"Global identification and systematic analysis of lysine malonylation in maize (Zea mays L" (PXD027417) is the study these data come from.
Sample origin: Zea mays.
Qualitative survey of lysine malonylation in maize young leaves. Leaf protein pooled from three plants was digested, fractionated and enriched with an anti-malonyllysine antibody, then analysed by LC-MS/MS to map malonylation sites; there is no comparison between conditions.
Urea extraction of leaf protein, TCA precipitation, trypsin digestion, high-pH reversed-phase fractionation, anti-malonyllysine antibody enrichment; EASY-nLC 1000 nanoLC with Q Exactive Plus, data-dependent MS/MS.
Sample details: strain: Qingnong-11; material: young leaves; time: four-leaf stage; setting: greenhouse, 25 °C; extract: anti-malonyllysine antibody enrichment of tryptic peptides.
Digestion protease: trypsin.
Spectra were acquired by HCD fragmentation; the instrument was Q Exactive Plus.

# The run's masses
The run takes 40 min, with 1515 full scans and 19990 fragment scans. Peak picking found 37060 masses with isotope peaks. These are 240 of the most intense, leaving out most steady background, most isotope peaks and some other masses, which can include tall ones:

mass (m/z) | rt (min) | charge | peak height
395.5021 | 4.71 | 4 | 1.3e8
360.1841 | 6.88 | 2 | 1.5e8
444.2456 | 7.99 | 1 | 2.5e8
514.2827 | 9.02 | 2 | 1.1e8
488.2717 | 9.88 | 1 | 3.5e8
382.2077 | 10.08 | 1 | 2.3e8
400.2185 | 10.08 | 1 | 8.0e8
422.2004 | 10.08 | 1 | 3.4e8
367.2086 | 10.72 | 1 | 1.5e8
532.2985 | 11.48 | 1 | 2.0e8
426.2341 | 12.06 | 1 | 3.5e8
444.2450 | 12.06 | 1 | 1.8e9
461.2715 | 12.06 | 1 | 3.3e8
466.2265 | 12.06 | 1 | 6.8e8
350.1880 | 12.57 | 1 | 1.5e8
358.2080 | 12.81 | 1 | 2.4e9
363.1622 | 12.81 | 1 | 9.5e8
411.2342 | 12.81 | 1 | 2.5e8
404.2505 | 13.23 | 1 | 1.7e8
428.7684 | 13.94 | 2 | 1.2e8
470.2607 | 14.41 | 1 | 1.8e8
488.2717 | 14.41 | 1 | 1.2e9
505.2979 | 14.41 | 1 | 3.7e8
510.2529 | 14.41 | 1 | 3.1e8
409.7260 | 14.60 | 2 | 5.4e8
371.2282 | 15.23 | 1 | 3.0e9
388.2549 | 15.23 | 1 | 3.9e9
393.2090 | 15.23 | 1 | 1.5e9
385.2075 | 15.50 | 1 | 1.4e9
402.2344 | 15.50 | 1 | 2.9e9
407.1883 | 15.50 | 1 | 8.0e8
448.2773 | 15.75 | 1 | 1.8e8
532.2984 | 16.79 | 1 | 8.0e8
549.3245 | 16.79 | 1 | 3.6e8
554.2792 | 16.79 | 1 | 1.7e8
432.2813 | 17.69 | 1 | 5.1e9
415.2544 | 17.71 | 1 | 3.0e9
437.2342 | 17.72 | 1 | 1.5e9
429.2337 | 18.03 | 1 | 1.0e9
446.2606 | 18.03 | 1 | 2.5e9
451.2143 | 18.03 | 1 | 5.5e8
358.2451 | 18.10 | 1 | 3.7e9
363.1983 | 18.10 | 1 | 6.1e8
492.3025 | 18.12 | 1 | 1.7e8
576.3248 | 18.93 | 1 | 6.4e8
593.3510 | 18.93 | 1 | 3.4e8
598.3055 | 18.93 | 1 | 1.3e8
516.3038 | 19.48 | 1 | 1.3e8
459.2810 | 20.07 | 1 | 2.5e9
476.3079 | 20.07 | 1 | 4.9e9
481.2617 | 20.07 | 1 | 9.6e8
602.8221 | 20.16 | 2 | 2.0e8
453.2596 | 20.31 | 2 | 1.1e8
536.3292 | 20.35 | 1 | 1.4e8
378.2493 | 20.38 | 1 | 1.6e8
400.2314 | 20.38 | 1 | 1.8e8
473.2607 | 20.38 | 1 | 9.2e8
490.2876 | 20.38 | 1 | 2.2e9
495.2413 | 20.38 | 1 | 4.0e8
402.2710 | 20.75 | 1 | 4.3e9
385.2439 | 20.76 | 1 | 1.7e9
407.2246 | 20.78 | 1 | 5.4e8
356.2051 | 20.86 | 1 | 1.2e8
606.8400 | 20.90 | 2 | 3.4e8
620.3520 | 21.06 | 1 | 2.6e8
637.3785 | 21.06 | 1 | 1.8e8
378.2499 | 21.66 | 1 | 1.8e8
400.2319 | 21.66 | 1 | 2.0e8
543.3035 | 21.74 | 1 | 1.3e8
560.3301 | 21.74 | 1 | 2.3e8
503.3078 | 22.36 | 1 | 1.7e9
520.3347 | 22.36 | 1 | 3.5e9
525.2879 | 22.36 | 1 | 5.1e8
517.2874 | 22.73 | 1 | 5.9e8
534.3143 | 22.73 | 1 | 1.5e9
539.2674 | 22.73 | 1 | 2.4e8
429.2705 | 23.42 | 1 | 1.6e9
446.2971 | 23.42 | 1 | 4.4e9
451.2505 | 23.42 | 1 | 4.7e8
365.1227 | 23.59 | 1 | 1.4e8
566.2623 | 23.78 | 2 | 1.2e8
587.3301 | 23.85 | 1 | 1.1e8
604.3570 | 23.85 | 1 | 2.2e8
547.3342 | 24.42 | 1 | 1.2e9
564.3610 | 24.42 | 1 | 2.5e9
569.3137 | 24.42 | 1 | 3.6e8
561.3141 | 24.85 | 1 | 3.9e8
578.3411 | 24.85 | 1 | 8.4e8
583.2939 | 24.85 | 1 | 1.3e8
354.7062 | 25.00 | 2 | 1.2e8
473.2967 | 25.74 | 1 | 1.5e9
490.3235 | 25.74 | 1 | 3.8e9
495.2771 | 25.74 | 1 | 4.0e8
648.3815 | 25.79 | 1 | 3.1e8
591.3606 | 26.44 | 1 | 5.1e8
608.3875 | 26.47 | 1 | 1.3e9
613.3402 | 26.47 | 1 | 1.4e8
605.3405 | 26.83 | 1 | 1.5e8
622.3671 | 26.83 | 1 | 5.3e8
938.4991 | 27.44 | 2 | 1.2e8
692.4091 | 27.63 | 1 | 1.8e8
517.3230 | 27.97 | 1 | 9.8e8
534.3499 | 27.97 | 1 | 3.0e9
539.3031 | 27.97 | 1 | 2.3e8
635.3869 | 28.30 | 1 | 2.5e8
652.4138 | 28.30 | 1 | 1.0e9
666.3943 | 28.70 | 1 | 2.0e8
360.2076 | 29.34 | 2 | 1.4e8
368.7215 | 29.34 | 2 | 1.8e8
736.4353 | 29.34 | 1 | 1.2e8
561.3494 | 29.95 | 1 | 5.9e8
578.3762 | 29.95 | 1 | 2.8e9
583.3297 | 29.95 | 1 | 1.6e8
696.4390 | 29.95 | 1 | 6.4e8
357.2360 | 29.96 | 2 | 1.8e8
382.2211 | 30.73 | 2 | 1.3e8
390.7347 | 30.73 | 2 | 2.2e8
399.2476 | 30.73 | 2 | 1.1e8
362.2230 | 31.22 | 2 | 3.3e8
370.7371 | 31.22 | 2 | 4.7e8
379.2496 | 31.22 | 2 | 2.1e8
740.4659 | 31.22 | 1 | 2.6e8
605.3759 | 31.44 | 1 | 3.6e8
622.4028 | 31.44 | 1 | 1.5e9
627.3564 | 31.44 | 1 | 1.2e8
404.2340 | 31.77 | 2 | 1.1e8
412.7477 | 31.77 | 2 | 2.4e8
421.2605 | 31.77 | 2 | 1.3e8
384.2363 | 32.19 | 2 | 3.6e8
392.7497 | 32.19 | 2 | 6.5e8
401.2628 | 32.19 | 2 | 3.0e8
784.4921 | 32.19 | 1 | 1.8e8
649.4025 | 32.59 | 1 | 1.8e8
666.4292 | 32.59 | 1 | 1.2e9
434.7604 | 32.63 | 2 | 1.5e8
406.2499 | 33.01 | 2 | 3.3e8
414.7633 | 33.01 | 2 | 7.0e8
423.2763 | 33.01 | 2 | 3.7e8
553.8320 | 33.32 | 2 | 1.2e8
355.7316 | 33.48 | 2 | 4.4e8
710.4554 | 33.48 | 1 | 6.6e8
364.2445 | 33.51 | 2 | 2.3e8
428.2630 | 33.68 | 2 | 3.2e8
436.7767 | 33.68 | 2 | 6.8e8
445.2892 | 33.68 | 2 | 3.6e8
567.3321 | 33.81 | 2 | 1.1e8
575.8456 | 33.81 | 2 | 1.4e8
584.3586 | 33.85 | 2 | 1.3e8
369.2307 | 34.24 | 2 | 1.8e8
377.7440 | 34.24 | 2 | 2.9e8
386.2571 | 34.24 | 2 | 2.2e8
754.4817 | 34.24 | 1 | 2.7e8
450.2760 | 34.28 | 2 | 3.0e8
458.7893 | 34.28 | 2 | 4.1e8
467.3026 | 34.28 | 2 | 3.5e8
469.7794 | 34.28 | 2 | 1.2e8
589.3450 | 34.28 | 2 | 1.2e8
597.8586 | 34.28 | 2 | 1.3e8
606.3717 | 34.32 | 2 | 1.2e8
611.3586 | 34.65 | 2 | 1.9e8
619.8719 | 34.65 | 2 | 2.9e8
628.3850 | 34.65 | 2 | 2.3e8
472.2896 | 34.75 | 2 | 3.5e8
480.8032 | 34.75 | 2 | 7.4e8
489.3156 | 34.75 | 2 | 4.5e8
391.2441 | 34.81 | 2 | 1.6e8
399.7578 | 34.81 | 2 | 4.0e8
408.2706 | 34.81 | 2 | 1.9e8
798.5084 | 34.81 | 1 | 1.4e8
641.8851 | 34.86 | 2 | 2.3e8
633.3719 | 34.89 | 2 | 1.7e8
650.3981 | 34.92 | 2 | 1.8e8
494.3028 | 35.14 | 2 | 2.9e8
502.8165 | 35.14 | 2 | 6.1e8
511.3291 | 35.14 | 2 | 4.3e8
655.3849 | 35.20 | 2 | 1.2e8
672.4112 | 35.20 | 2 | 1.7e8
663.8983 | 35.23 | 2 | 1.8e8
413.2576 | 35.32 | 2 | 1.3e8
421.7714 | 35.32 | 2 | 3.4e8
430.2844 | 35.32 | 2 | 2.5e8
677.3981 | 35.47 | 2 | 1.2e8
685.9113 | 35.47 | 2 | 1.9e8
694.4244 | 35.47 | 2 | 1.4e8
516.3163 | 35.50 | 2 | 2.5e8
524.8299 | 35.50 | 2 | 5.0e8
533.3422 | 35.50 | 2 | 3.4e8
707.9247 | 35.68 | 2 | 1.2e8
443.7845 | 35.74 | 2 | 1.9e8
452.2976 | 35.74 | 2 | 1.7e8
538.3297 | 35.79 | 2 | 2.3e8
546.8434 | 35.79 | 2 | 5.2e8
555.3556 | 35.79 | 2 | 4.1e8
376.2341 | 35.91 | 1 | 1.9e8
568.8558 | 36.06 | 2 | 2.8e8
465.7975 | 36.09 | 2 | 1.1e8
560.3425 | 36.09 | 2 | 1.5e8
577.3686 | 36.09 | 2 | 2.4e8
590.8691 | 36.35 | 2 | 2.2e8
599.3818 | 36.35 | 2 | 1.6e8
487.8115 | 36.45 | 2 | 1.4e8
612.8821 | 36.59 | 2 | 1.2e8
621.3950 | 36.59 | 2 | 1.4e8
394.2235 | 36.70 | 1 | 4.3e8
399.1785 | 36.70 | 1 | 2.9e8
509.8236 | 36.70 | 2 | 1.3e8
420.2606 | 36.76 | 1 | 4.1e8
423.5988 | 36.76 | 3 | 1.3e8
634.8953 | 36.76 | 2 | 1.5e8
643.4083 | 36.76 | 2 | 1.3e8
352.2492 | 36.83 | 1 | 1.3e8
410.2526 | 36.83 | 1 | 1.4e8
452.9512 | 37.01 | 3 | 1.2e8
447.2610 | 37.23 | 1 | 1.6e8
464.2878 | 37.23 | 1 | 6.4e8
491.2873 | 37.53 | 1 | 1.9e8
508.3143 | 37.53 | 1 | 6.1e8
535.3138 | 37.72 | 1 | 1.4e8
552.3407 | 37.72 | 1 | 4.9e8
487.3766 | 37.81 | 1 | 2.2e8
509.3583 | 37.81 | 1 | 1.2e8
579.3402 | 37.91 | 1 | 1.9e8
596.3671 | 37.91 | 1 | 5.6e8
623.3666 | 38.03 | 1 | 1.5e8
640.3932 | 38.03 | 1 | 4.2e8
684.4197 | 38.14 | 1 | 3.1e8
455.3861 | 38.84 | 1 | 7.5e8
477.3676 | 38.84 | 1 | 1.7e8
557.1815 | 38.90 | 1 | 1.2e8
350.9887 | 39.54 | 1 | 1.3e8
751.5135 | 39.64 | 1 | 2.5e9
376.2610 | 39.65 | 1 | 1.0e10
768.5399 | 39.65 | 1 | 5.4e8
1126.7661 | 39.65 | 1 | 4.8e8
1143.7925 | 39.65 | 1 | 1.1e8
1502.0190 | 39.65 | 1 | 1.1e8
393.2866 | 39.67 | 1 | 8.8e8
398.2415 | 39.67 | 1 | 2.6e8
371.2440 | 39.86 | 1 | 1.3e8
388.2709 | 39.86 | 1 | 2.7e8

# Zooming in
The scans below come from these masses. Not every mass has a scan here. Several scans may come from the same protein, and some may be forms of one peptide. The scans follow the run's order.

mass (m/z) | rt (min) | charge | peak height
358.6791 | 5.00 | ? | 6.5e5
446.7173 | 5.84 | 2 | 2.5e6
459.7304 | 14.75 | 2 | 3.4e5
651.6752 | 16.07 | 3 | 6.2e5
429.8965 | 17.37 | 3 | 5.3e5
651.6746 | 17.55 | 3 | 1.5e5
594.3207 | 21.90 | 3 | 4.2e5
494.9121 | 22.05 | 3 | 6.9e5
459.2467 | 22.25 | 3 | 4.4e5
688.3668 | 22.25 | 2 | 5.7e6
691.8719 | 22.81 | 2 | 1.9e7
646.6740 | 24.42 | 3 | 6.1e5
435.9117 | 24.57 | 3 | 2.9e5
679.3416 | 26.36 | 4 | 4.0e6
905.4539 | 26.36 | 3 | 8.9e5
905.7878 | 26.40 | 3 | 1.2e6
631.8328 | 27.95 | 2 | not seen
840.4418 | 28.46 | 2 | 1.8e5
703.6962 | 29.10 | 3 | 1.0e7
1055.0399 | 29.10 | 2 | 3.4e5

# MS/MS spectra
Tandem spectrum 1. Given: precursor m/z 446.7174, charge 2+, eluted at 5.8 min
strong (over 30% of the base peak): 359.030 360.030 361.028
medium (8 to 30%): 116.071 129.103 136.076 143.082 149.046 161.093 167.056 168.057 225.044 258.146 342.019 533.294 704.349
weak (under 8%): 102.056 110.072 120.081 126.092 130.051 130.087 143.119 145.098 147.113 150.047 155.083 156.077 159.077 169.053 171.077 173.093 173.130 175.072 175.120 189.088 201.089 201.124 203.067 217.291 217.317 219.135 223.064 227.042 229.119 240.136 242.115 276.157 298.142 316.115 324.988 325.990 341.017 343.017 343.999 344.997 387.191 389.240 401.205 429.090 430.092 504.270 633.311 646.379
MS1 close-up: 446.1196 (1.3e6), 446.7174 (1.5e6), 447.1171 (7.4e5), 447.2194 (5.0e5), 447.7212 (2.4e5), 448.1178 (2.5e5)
Best candidate: STAEDLEK
Certainty: 99%
Not ruled out: none found
Source protein: 5-methyltetrahydropteroyltriglutamate--homocysteine S-methyltransferase (Zm00014a_037403, A0A317Y088)
Peak assignments:
m/z 102.056: imm E
m/z 129.103: y1-H2O
m/z 130.087: y1-NH3
m/z 147.113: y1
m/z 161.093: a2
m/z 171.077: b2-H2O
m/z 189.088: b2
m/z 242.115: b3-H2O
m/z 258.146: y2-H2O
m/z 276.157: y2
m/z 389.240: y3
m/z 504.270: y4
m/z 633.311: y5
m/z 704.349: y6

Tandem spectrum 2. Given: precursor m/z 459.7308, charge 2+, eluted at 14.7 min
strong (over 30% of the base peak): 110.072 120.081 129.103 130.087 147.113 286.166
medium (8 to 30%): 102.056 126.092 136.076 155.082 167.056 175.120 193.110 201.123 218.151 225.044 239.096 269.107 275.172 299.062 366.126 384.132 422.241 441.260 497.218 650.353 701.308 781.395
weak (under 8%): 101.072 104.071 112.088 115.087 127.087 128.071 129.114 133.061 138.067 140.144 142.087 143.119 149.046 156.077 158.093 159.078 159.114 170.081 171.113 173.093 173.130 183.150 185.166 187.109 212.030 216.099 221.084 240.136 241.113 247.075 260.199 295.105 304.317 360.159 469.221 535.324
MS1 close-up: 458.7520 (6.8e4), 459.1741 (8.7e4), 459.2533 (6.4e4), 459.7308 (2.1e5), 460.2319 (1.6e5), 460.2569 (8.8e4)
Best candidate: HMDIFGAK
Certainty: 99%
Not ruled out: none found
Source protein: Adenylosuccinate synthetase, chloroplastic (PURA2, A0A8J8Y214)
Peak assignments:
m/z 110.072: imm H
m/z 120.081: imm F
m/z 129.103: y1-H2O
m/z 130.087: y1-NH3
m/z 147.113: y1
m/z 201.123: y2-NH3
m/z 218.151: y2
m/z 241.113: a2
m/z 247.075: int(MD)
m/z 269.107: b2
m/z 275.172: y3
m/z 360.159: int(MDI)
m/z 366.126: b3-H2O
m/z 384.132: b3
m/z 422.241: y4
m/z 469.221: a4
m/z 497.218: b4
m/z 535.324: y5
m/z 650.353: y6
m/z 701.308: b6
m/z 781.395: y7

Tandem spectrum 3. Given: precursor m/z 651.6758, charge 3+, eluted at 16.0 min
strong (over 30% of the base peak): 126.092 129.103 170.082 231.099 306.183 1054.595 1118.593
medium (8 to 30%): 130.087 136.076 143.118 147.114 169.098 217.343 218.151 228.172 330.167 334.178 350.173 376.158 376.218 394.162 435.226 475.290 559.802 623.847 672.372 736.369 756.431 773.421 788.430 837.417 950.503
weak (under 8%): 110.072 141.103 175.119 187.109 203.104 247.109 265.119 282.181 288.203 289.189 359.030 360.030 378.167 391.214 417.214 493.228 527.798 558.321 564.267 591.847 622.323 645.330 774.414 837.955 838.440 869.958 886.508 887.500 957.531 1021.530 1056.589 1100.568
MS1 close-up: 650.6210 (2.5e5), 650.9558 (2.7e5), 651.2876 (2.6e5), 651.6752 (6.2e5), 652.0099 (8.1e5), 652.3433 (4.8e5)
Best candidate: K(mal)YTEVKPALTNM(ox)VSAAK
Certainty: 99%
Not ruled out: none found
Source protein: 5-methyltetrahydropteroyltriglutamate--homocysteine S-methyltransferase (Zm00014a_037403, A0A317Y088)
Peak assignments:
m/z 129.103: y1-H2O
m/z 130.087: y1-NH3
m/z 136.076: imm Y
m/z 147.114: y1
m/z 187.109: a1
m/z 218.151: y2
m/z 282.181: int(PAL)
m/z 289.189: y3
m/z 330.167: int(TEV)
m/z 350.173: a2
m/z 376.158: int(YTE-H2O)
m/z 376.218: y4
m/z 378.167: b2
m/z 394.162: int(YTE)
m/z 475.290: y5
m/z 493.228: int(YTEV)
m/z 527.798: y11-CH4SO^2+
m/z 558.321: y6-CH4SO
m/z 559.802: y11^2+
m/z 591.847: y12-CH4SO^2+
m/z 622.323: y6
m/z 623.847: y12^2+
m/z 672.372: y7-CH4SO
m/z 736.369: y7
m/z 756.431: y15-CH4SO^2+
m/z 773.421: y8-CH4SO
m/z 774.414: y8-CH4SO isotope
m/z 788.430: y15^2+
m/z 837.417: y8
m/z 837.955: y16-CH4SO^2+
m/z 869.958: y16^2+
m/z 886.508: y9-CH4SO
m/z 887.500: y9-CH4SO isotope
m/z 950.503: y9
m/z 957.531: y10-CH4SO
m/z 1021.530: y10
m/z 1054.595: y11-CH4SO
m/z 1118.593: y11

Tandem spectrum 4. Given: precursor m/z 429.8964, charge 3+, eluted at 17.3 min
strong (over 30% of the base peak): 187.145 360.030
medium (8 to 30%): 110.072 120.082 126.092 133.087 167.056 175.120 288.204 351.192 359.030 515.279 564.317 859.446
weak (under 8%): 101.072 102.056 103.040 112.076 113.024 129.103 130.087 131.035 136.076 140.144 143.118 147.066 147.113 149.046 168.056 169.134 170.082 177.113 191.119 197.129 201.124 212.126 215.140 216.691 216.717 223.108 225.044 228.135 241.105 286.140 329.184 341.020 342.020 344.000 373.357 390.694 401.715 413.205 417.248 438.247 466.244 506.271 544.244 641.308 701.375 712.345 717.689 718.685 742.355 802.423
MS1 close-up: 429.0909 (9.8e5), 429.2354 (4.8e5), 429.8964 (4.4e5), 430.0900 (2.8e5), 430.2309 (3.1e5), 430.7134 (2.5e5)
Best candidate: TLK(mal)GTHFEIR
Certainty: 99%
Not ruled out: none found
Source protein: Ubiquitin receptor RAD23 (LOC100282427, A0A804P3V1)
Peak assignments:
m/z 102.056: imm E
m/z 110.072: imm H
m/z 120.082: imm F
m/z 175.120: y1
m/z 187.145: a2
m/z 197.129: b2-H2O
m/z 215.140: b2
m/z 288.204: y2
m/z 351.192: y5^2+
m/z 401.715: y6^2+
m/z 417.248: y3
m/z 564.317: y4
m/z 701.375: y5
m/z 802.423: y6
m/z 859.446: y7

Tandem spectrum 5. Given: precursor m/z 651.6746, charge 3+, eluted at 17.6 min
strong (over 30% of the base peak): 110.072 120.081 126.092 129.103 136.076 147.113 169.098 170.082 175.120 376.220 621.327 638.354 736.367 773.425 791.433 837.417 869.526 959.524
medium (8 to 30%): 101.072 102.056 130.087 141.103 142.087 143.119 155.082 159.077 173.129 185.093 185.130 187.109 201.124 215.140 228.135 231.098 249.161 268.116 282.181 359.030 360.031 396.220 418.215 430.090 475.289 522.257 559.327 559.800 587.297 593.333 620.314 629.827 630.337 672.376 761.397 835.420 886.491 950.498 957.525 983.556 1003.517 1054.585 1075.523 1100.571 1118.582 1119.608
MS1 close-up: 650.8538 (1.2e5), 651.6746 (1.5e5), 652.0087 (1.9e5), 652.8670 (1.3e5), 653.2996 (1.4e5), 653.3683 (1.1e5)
Same precursor as scan 3, but 2 min later. A modification may sit on another residue here, which would move the fragments between the two sites. The peaks in common include that scan's y1, y4, y5, y7, y8, y9, y11 and y11^2+.
Best candidate: KYTEVK(mal)PALTNM(ox)VSAAK
Certainty: 99%
Not ruled out: none found
Source protein: 5-methyltetrahydropteroyltriglutamate--homocysteine S-methyltransferase (Zm00014a_037403, A0A317Y088)
Peak assignments:
m/z 102.056: imm E
m/z 129.103: y1-H2O
m/z 130.087: y1-NH3
m/z 136.076: imm Y
m/z 147.113: y1
m/z 201.124: y2-NH3
m/z 282.181: int(PAL)
m/z 376.220: y4
m/z 418.215: b6^2+
m/z 475.289: y5
m/z 522.257: b4
m/z 559.800: y11^2+
m/z 593.333: a5
m/z 621.327: b5
m/z 630.337: parent-CH4SO^3+
m/z 672.376: y7-CH4SO
m/z 736.367: y7
m/z 773.425: y8-CH4SO
m/z 835.420: b6
m/z 837.417: y8
m/z 886.491: y9-CH4SO
m/z 950.498: y9
m/z 1003.517: b8
m/z 1054.585: y11-CH4SO
m/z 1100.571: y11-H2O
m/z 1118.582: y11

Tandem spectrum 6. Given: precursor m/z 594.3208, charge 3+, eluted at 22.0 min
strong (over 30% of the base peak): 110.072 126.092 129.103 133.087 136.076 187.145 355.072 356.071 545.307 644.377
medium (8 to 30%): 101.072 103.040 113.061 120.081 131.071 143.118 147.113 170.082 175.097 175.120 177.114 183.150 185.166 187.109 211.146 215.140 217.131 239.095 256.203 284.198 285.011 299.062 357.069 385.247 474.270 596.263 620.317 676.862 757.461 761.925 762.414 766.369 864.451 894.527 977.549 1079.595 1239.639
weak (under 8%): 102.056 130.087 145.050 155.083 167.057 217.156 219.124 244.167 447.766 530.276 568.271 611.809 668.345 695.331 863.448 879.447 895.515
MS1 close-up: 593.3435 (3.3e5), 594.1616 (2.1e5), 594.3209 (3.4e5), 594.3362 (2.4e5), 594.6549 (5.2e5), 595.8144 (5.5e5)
Best candidate: TLK(mal)IC(cam)ANHLVAPTTR
Certainty: 99%
Not ruled out: none found
Source protein: Ran-binding protein 1 homolog a (ZEAMMB73_Zm00001d037993, A0A1D6M2N3)
Peak assignments:
m/z 110.072: imm H
m/z 175.120: y1
m/z 187.145: a2
m/z 215.140: b2
m/z 284.198: int(LVA)
m/z 447.766: y8^2+
m/z 474.270: y4
m/z 545.307: y5
m/z 611.809: y11-NH3^2+
m/z 620.317: y11^2+
m/z 644.377: y6
m/z 668.345: y12-NH3^2+
m/z 676.862: y12^2+
m/z 757.461: y7
m/z 894.527: y8
m/z 895.515: y8 isotope
m/z 1079.595: y10
m/z 1239.639: y11

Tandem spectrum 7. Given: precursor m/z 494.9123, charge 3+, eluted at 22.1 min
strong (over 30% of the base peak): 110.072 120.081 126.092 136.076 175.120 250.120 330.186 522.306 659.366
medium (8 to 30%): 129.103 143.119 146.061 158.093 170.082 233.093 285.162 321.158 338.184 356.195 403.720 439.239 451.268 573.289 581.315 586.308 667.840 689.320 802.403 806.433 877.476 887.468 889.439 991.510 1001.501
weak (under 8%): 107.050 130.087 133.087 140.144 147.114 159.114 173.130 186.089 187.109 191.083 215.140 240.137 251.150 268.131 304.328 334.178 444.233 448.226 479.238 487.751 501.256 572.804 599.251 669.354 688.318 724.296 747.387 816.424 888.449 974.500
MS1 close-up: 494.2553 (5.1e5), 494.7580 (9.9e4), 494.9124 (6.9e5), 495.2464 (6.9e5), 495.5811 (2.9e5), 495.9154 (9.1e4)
Best candidate: NYK(mal)NAFHALYR
Certainty: 99%
Not ruled out: none found
Source protein: Mitochondrial dicarboxylate/tricarboxylate transporter DTC (LOC100274318, A0A804PYV6)
Peak assignments:
m/z 110.072: imm H
m/z 120.081: imm F
m/z 136.076: imm Y
m/z 158.093: y1-NH3
m/z 175.120: y1
m/z 186.089: int(NA)
m/z 250.120: a2
m/z 321.158: y2-NH3
m/z 330.186: y5^2+
m/z 338.184: y2
m/z 403.720: y6^2+
m/z 439.239: y7^2+
m/z 451.268: y3
m/z 487.751: y8-NH3^2+
m/z 522.306: y4
m/z 659.366: y5
m/z 806.433: y6
m/z 877.476: y7
m/z 991.510: y8

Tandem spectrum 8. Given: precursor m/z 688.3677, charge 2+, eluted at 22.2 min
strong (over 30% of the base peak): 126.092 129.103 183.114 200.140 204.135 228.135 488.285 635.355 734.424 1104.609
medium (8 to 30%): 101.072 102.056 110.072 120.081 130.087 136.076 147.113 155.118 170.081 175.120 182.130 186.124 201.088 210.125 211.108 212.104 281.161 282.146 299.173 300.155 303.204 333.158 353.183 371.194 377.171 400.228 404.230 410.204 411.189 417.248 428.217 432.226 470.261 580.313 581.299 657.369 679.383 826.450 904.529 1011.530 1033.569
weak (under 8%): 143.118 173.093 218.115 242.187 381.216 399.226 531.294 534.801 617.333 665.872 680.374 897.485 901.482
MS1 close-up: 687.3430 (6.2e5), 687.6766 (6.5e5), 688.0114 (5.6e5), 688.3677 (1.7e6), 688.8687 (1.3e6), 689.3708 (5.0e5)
Best candidate: QVAEK(mal)VFANVGK
Certainty: 99%
Not ruled out: none found
Source protein: Pyruvate, phosphate dikinase 1, chloroplastic (PPDK1, P11155)
Peak assignments:
m/z 101.072: a1
m/z 102.056: imm E
m/z 120.081: imm F
m/z 129.103: y1-H2O
m/z 130.087: y1-NH3
m/z 147.113: y1
m/z 173.093: int(AE-CO)
m/z 186.124: y2-H2O
m/z 200.140: a2
m/z 201.088: int(AE)
m/z 204.135: y2
m/z 210.125: b2-H2O
m/z 211.108: b2-NH3
m/z 228.135: b2
m/z 281.161: b3-H2O
m/z 282.146: b3-NH3
m/z 299.173: b3
m/z 300.155: int(VAE)
m/z 303.204: y3
m/z 333.158: int(FAN)
m/z 371.194: b6^2+
m/z 400.228: a4
m/z 410.204: b4-H2O
m/z 411.189: b4-NH3
m/z 417.248: y4
m/z 428.217: b4
m/z 432.226: int(VFAN)
m/z 488.285: y5
m/z 635.355: y6
m/z 734.424: y7

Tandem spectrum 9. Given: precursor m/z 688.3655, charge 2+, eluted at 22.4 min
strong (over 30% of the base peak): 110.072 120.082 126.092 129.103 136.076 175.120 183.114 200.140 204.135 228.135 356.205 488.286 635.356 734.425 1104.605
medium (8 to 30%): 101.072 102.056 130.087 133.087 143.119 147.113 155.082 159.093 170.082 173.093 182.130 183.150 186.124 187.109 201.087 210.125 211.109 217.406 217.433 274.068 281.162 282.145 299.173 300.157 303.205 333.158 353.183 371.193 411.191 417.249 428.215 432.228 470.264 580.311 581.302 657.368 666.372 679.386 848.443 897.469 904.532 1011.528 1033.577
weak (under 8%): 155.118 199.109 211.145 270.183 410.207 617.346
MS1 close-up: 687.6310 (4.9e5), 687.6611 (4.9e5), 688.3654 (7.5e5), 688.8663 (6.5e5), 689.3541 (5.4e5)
The same precursor as scan 8 and at about the same time. Recurring here: scan 8's b6^2+, y1, y2, y3, y4, y5, y6 and y7.
Best candidate: QVAEK(mal)VFANVGK
Certainty: 99%
Not ruled out: none found
Source protein: Pyruvate, phosphate dikinase 1, chloroplastic (PPDK1, P11155)
Peak assignments:
m/z 101.072: a1
m/z 102.056: imm E
m/z 120.082: imm F
m/z 129.103: y1-H2O
m/z 130.087: y1-NH3
m/z 147.113: y1
m/z 173.093: int(AE-CO)
m/z 186.124: y2-H2O
m/z 187.109: y2-NH3
m/z 200.140: a2
m/z 201.087: int(AE)
m/z 204.135: y2
m/z 210.125: b2-H2O
m/z 211.109: b2-NH3
m/z 228.135: b2
m/z 281.162: b3-H2O
m/z 282.145: b3-NH3
m/z 299.173: b3
m/z 300.157: int(VAE)
m/z 303.205: y3
m/z 333.158: int(FAN)
m/z 371.193: b6^2+
m/z 410.207: b4-H2O
m/z 411.191: b4-NH3
m/z 417.249: y4
m/z 428.215: b4
m/z 432.228: int(VFAN)
m/z 488.286: y5
m/z 635.356: y6
m/z 734.425: y7

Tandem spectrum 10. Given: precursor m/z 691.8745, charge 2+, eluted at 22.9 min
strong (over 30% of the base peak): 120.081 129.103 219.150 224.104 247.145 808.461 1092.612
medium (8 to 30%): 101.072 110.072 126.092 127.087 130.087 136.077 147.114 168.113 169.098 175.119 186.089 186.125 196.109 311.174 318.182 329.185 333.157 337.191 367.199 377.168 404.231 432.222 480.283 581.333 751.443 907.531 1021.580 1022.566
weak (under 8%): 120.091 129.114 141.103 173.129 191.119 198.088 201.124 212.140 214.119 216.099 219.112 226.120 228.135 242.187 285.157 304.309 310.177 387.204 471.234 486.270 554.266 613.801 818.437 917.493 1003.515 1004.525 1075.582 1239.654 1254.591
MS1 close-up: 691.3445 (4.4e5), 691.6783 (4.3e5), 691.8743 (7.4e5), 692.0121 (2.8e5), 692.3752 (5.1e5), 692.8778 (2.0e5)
Best candidate: VFANVGK(mal)TIGYK
Certainty: 95%
Not ruled out: none found
Source protein: Pyruvate, phosphate dikinase 1, chloroplastic (PPDK1, P11155)
Peak assignments:
m/z 120.081: imm F
m/z 129.103: y1-H2O
m/z 130.087: y1-NH3
m/z 136.077: imm Y
m/z 147.114: y1
m/z 219.150: a2
m/z 247.145: b2
m/z 285.157: int(ANV)
m/z 310.177: y2
m/z 318.182: b3
m/z 333.157: int(FAN)
m/z 367.199: y3
m/z 404.231: a4
m/z 432.222: b4
m/z 480.283: y4
m/z 581.333: y5

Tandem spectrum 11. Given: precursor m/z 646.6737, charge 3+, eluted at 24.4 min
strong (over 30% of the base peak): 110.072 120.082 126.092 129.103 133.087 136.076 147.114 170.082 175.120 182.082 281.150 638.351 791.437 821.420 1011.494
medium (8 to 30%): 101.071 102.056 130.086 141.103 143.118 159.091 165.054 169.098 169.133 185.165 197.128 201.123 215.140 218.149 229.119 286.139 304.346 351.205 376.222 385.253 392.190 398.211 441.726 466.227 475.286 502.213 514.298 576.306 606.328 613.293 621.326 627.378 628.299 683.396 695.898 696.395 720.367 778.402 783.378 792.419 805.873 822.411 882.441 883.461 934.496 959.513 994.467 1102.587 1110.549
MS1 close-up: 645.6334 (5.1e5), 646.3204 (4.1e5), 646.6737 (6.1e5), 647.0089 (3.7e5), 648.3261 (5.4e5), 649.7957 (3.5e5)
Best candidate: KYTEVK(mal)PALTNMVSAAK isolated at M+1
Certainty: 45%
Not ruled out: K(mal)YTEVKPALTNMVSAAK isolated at M+1 - 40%
The fragments leave the site open.
Source protein: 5-methyltetrahydropteroyltriglutamate--homocysteine S-methyltransferase (Zm00014a_037403, A0A317Y088)
Peak assignments, assuming the first:
m/z 102.056: imm E
m/z 129.103: y1-H2O
m/z 130.086: y1-NH3
m/z 136.076: imm Y
m/z 147.114: y1
m/z 201.123: y2-NH3
m/z 218.149: y2
m/z 376.222: y4
m/z 475.286: y5
m/z 606.328: y6
m/z 621.326: b5
m/z 720.367: y7
m/z 821.420: y8
m/z 822.411: y8 isotope
m/z 934.496: y9
m/z 1102.587: y11

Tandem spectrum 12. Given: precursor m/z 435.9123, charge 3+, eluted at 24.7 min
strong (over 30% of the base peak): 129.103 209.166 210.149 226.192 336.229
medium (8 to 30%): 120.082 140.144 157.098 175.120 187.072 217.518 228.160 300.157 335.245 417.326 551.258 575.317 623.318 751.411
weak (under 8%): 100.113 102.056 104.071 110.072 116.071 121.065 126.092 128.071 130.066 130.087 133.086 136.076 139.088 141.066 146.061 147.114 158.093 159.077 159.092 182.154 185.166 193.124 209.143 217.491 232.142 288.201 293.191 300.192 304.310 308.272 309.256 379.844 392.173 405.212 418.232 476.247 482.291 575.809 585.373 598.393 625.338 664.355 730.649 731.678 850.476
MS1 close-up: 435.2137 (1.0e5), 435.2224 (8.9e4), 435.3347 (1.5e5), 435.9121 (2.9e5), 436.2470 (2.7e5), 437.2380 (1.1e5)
Best candidate: GVGELVKFATER
Certainty: 99%
Not ruled out: none found
Source protein: Pyruvate, phosphate dikinase 1, chloroplastic (PPDK1, P11155)
Peak assignments:
m/z 102.056: imm E
m/z 120.082: imm F
m/z 129.103: a2
m/z 139.088: b2-H2O
m/z 157.098: b2
m/z 158.093: y1-NH3
m/z 175.120: y1
m/z 300.157: int(GEL)
m/z 405.212: y3
m/z 476.247: y4
m/z 482.291: y8^2+
m/z 575.317: y10^2+
m/z 623.318: y5
m/z 751.411: y6
m/z 850.476: y7

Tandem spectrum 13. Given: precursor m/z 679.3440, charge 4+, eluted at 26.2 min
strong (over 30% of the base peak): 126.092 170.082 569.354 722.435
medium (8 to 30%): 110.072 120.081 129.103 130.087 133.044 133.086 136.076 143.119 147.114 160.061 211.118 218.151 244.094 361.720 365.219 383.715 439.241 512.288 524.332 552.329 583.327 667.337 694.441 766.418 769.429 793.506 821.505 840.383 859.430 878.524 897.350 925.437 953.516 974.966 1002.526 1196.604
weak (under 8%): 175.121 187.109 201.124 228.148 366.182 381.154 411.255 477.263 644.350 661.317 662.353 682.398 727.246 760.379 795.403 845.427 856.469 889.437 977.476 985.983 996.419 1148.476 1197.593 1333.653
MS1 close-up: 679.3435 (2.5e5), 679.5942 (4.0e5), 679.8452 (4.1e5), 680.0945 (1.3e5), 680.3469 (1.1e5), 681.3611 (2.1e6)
Best candidate: ARPNLK(mal)VGIC(cam)GEHGGEPSSVAFFAK
Certainty: 99%
Not ruled out: none found
Source protein: Pyruvate, phosphate dikinase 1, chloroplastic (PPDK1, P11155) (or a close relative)
Peak assignments:
m/z 110.072: imm H
m/z 120.081: imm F
m/z 129.103: y1-H2O
m/z 130.087: y1-NH3
m/z 133.044: imm C(cam)
m/z 147.114: y1
m/z 201.124: y2-NH3
m/z 211.118: b2-NH3
m/z 218.151: y2
m/z 228.148: b2
m/z 244.094: int(GGE)
m/z 365.219: y3
m/z 366.182: int(AFF)
m/z 381.154: int(GEHG)
m/z 383.715: b6^2+
m/z 411.255: a4
m/z 439.241: b4
m/z 477.263: y9^2+
m/z 512.288: y4
m/z 524.332: a5
m/z 552.329: b5
m/z 583.327: y5
m/z 667.337: y13^2+
m/z 682.398: y6
m/z 760.379: y15^2+
m/z 766.418: b6
m/z 769.429: y7
m/z 840.383: y16^2+
m/z 856.469: y8
m/z 925.437: y18^2+
m/z 953.516: y9
m/z 974.966: y19^2+
m/z 1196.604: y12
m/z 1197.593: y12 isotope
m/z 1333.653: y13

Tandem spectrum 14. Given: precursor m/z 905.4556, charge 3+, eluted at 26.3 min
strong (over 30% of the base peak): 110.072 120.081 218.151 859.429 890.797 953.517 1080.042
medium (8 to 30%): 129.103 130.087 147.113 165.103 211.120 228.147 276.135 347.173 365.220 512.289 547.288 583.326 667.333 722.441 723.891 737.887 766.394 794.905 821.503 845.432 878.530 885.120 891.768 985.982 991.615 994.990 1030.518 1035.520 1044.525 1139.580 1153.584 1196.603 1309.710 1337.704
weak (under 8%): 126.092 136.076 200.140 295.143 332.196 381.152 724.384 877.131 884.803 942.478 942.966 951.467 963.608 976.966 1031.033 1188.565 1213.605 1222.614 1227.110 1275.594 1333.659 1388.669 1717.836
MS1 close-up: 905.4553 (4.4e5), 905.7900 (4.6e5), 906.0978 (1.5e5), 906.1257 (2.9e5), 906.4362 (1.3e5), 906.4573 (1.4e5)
Same neutral mass as scan 13, in a different charge state and at about the same time. Shared peaks include that scan's y2, y3, y4, y5, y9, y12, y13 and y13^2+.
Best candidate: ARPNLK(mal)VGIC(cam)GEHGGEPSSVAFFAK
Certainty: 90%
Not ruled out: none found
Source protein: Pyruvate, phosphate dikinase 1, chloroplastic (PPDK1, P11155) (or a close relative)
Peak assignments:
m/z 110.072: imm H
m/z 120.081: imm F
m/z 129.103: y1-H2O
m/z 130.087: y1-NH3
m/z 147.113: y1
m/z 200.140: y2-H2O
m/z 211.120: b2-NH3
m/z 218.151: y2
m/z 228.147: b2
m/z 365.220: y3
m/z 381.152: int(GEHG)
m/z 512.289: y4
m/z 583.326: y5
m/z 667.333: y13^2+
m/z 953.517: y9
m/z 1139.580: y11
m/z 1196.603: y12
m/z 1333.659: y13

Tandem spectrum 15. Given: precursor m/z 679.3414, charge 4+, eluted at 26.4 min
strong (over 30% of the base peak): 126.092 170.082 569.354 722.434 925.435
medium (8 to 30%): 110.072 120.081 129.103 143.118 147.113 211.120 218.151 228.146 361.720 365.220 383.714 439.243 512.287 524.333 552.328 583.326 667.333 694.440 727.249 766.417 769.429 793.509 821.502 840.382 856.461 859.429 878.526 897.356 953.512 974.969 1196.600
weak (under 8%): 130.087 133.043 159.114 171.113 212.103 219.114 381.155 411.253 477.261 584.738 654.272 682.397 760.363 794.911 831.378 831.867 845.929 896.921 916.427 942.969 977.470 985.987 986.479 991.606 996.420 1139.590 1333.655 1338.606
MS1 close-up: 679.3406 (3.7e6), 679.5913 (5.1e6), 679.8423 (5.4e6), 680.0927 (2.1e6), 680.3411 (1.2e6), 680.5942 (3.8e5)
Same neutral mass as scan 14, at another charge and at about the same time. Recurring here: that scan's y2, y3, y4, y5, y9, y12, y13 and y13^2+.
Best candidate: ARPNLK(mal)VGIC(cam)GEHGGEPSSVAFFAK
Certainty: 99%
Not ruled out: none found
Source protein: Pyruvate, phosphate dikinase 1, chloroplastic (PPDK1, P11155) (or a close relative)
Peak assignments:
m/z 110.072: imm H
m/z 120.081: imm F
m/z 129.103: y1-H2O
m/z 130.087: y1-NH3
m/z 133.043: imm C(cam)
m/z 143.118: int(GI-CO)
m/z 147.113: y1
m/z 171.113: int(GI)
m/z 211.120: b2-NH3
m/z 212.103: int(PN)
m/z 218.151: y2
m/z 219.114: int(AF)
m/z 228.146: b2
m/z 365.220: y3
m/z 381.155: int(GEHG)
m/z 383.714: b6^2+
m/z 411.253: a4
m/z 439.243: b4
m/z 477.261: y9^2+
m/z 512.287: y4
m/z 524.333: a5
m/z 552.328: b5
m/z 583.326: y5
m/z 667.333: y13^2+
m/z 682.397: y6
m/z 760.363: y15^2+
m/z 766.417: b6
m/z 769.429: y7
m/z 831.378: y16-H2O^2+
m/z 831.867: y16-NH3^2+
m/z 840.382: y16^2+
m/z 856.461: y8
m/z 896.921: y17^2+
m/z 916.427: y18-H2O^2+
m/z 925.435: y18^2+
m/z 953.512: y9
m/z 974.969: y19^2+
m/z 1196.600: y12
m/z 1333.655: y13

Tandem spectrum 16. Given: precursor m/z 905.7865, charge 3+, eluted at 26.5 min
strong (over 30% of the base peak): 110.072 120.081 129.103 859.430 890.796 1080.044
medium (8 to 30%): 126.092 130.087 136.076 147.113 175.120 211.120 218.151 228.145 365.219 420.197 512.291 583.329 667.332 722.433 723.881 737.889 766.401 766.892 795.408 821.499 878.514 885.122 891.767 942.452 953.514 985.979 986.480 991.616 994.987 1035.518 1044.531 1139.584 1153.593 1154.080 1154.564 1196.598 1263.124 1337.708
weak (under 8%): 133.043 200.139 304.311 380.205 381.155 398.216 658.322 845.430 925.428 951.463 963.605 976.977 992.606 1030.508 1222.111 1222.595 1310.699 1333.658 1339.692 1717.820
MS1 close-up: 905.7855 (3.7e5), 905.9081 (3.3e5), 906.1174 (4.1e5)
Best candidate: ARPNLK(mal)VGIC(cam)GEHGGEPSSVAFFAK isolated at M+1
Certainty: 90%
Not ruled out: none found
Source protein: Pyruvate, phosphate dikinase 1, chloroplastic (PPDK1, P11155) (or a close relative)
Peak assignments:
m/z 110.072: imm H
m/z 120.081: imm F
m/z 129.103: y1-H2O
m/z 130.087: y1-NH3
m/z 133.043: imm C(cam)
m/z 147.113: y1
m/z 200.139: y2-H2O
m/z 211.120: b2-NH3
m/z 218.151: y2
m/z 228.145: b2
m/z 365.219: y3
m/z 381.155: int(GEHG)
m/z 512.291: y4
m/z 583.329: y5
m/z 658.322: y13-H2O^2+
m/z 667.332: y13^2+
m/z 925.428: y18^2+
m/z 953.514: y9
m/z 1139.584: y11
m/z 1196.598: y12
m/z 1333.658: y13

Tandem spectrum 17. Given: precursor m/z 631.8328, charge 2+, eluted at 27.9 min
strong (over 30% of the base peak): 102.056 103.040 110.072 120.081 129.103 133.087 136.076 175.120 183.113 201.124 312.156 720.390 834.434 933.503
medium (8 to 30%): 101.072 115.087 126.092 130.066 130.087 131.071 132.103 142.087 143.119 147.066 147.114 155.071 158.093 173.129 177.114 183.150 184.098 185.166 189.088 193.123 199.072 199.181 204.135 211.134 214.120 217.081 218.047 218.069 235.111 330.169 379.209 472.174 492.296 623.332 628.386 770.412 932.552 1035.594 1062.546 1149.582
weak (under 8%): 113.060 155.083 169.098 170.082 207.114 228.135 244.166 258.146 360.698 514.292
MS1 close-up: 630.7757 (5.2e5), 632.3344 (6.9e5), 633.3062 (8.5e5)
Best candidate: LSEVNPMLGFR
Certainty: 99%
Not ruled out: none found
Source protein: Pyruvate, phosphate dikinase 1, chloroplastic (PPDK1, P11155) (or a close relative)
Peak assignments:
m/z 102.056: imm E
m/z 120.081: imm F
m/z 158.093: y1-NH3
m/z 173.129: a2
m/z 175.120: y1
m/z 183.113: b2-H2O
m/z 189.088: int(SE-CO)
m/z 199.072: int(SE-H2O)
m/z 201.124: b2
m/z 214.120: int(VN)
m/z 217.081: int(SE)
m/z 312.156: b3-H2O
m/z 330.169: b3
m/z 360.698: y6^2+
m/z 379.209: y3
m/z 492.296: y4
m/z 623.332: y5
m/z 720.390: y6
m/z 834.434: y7
m/z 933.503: y8
m/z 1062.546: y9
m/z 1149.582: y10

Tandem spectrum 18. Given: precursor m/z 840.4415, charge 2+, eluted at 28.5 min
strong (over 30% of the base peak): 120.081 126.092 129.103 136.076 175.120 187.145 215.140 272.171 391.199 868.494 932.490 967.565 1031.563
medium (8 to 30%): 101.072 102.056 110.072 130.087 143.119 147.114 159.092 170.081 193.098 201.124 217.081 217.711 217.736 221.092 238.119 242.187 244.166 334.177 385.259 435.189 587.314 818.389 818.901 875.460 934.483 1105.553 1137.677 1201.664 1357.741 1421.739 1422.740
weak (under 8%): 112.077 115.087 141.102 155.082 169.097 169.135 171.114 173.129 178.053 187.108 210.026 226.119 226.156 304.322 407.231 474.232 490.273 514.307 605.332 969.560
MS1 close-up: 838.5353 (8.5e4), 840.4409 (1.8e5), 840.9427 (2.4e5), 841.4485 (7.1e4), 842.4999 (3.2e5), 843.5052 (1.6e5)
Best candidate: TIGYK(mal)VGTM(ox)IEIPR
Certainty: 99%
Not ruled out: none found
Source protein: Pyruvate, phosphate dikinase 1, chloroplastic (PPDK1, P11155)
Peak assignments:
m/z 102.056: imm E
m/z 136.076: imm Y
m/z 175.120: y1
m/z 187.145: a2
m/z 215.140: b2
m/z 244.166: a3
m/z 334.177: int(IGY)
m/z 385.259: y3
m/z 435.189: int(GYK(mal))
m/z 514.307: y4
m/z 868.494: y8-CH4SO
m/z 875.460: y7
m/z 932.490: y8
m/z 967.565: y9-CH4SO
m/z 1031.563: y9

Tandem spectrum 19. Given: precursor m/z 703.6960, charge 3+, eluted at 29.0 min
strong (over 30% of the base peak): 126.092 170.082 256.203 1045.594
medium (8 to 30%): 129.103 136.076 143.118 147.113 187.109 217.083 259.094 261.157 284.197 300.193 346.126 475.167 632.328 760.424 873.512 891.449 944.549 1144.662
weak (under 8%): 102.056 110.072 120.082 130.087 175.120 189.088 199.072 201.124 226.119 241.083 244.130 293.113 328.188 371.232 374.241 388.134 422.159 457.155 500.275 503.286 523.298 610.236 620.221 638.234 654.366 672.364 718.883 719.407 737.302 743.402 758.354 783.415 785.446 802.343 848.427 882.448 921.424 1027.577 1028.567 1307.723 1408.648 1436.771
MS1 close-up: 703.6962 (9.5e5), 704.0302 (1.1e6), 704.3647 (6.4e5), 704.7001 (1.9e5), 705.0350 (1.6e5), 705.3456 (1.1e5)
Best candidate: K(mal)ISEEEYVTAIKEEINK
Certainty: 99%
Not ruled out: none found
Source protein: 5-methyltetrahydropteroyltriglutamate--homocysteine S-methyltransferase (Zm00014a_037403, A0A317Y088)
Peak assignments:
m/z 102.056: imm E
m/z 129.103: y1-H2O
m/z 130.087: y1-NH3
m/z 136.076: imm Y
m/z 147.113: y1
m/z 187.109: a1
m/z 244.130: y2-NH3
m/z 261.157: y2
m/z 300.193: a2
m/z 328.188: b2
m/z 346.126: int(SEE)
m/z 371.232: int(IKE)
m/z 374.241: y3
m/z 388.134: int(EEE)
m/z 422.159: int(EEY)
m/z 475.167: int(SEEE)
m/z 500.275: int(IKEE)
m/z 503.286: y4
m/z 523.298: y9^2+
m/z 632.328: y5
m/z 654.366: y11^2+
m/z 718.883: y12^2+
m/z 743.402: y6-NH3
m/z 760.424: y6
m/z 783.415: y13^2+
m/z 802.343: b6
m/z 873.512: y7
m/z 882.448: y15-H2O^2+
m/z 891.449: y15^2+
m/z 944.549: y8
m/z 1027.577: y9-H2O
m/z 1028.567: y9-NH3
m/z 1045.594: y9
m/z 1144.662: y10
m/z 1307.723: y11
m/z 1436.771: y12

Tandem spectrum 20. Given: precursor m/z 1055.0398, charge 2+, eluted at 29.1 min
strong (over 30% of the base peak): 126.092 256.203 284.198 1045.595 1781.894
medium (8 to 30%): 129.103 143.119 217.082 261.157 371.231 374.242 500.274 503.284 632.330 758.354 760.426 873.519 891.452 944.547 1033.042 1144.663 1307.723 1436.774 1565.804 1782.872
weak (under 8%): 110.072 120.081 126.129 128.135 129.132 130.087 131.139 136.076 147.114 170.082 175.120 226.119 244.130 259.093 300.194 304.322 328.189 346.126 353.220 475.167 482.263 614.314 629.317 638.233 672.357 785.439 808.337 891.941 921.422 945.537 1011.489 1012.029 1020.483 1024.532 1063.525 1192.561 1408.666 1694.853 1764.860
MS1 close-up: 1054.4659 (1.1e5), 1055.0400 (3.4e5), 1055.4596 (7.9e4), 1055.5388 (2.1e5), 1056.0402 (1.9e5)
Same neutral mass as scan 19, at another charge and at about the same time. The peaks in common include scan 19's y5, y6, y8, y9, y10, y11, y12 and y15^2+.
Best candidate: K(mal)ISEEEYVTAIKEEINK
Certainty: 99%
Not ruled out: none found
Source protein: 5-methyltetrahydropteroyltriglutamate--homocysteine S-methyltransferase (Zm00014a_037403, A0A317Y088)
Peak assignments:
m/z 129.103: y1-H2O
m/z 130.087: y1-NH3
m/z 136.076: imm Y
m/z 147.114: y1
m/z 244.130: y2-NH3
m/z 261.157: y2
m/z 300.194: a2
m/z 328.189: b2
m/z 346.126: int(SEE)
m/z 353.220: int(IKE-H2O)
m/z 371.231: int(IKE)
m/z 374.242: y3
m/z 475.167: int(SEEE)
m/z 500.274: int(IKEE)
m/z 503.284: y4
m/z 614.314: y5-H2O
m/z 632.330: y5
m/z 760.426: y6
m/z 891.452: y15^2+
m/z 891.941: y15^2+ isotope
m/z 944.547: y8
m/z 945.537: y8 isotope
m/z 1045.595: y9
m/z 1144.663: y10
m/z 1307.723: y11
m/z 1436.774: y12
m/z 1565.804: y13
m/z 1694.853: y14
m/z 1764.860: y15-NH3
m/z 1781.894: y15
m/z 1782.872: y15 isotope

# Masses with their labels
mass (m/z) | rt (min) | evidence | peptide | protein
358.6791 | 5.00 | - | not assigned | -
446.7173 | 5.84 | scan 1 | STAEDLEK | 5-methyltetrahydropteroyltriglutamate--homocysteine S-methyltransferase (A0A317Y088)
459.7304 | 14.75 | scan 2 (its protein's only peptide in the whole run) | HMDIFGAK | PURA2 (rests on one peptide)
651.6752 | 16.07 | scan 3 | K(mal)YTEVKPALTNM(ox)VSAAK | 5-methyltetrahydropteroyltriglutamate--homocysteine S-methyltransferase (A0A317Y088)
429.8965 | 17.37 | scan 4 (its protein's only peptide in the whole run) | TLK(mal)GTHFEIR | Ubiquitin receptor RAD23 (A0A804P3V1) (rests on one peptide)
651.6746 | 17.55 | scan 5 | KYTEVK(mal)PALTNM(ox)VSAAK | 5-methyltetrahydropteroyltriglutamate--homocysteine S-methyltransferase (A0A317Y088)
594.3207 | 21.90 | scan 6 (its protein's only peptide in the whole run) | TLK(mal)IC(cam)ANHLVAPTTR | Ran-binding protein 1 homolog a (A0A1D6M2N3) (rests on one peptide)
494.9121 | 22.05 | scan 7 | NYK(mal)NAFHALYR | Mitochondrial dicarboxylate/tricarboxylate transporter DTC (A0A804PYV6)
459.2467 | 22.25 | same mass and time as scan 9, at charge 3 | QVAEK(mal)VFANVGK | PPDK1
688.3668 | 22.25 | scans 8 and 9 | QVAEK(mal)VFANVGK | PPDK1
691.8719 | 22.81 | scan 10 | VFANVGK(mal)TIGYK | PPDK1
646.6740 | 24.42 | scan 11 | KYTEVK(mal)PALTNMVSAAK isolated at M+1 (site uncertain) | 5-methyltetrahydropteroyltriglutamate--homocysteine S-methyltransferase (A0A317Y088)
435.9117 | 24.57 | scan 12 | GVGELVKFATER | PPDK1
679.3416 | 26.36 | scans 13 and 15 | ARPNLK(mal)VGIC(cam)GEHGGEPSSVAFFAK | PPDK1 (or a close relative)
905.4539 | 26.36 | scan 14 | ARPNLK(mal)VGIC(cam)GEHGGEPSSVAFFAK | PPDK1 (or a close relative)
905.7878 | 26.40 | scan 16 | ARPNLK(mal)VGIC(cam)GEHGGEPSSVAFFAK isolated at M+1 | PPDK1 (or a close relative)
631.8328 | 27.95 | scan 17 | LSEVNPMLGFR | PPDK1 (or a close relative)
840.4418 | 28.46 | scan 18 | TIGYK(mal)VGTM(ox)IEIPR | PPDK1
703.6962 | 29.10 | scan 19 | K(mal)ISEEEYVTAIKEEINK | 5-methyltetrahydropteroyltriglutamate--homocysteine S-methyltransferase (A0A317Y088)
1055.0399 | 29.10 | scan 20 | K(mal)ISEEEYVTAIKEEINK | 5-methyltetrahydropteroyltriglutamate--homocysteine S-methyltransferase (A0A317Y088)

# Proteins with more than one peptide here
- Scans 1, 3, 5, 11, 19 and 20: 3 peptides of 5-methyltetrahydropteroyltriglutamate--homocysteine S-methyltransferase (Zm00014a_037403, A0A317Y088). These scans cover residues 62-69, 491-507 and 773-789 of its 799 residues.
- Scans 8, 9, 10, 12, 13, 14, 15, 16, 17 and 18: 6 peptides of Pyruvate, phosphate dikinase 1, chloroplastic (PPDK1, P11155). These scans cover residues 732-742, 799-824, 883-894 and 898-922 of its 947 residues. 2 of the peptides could also come from a close relative.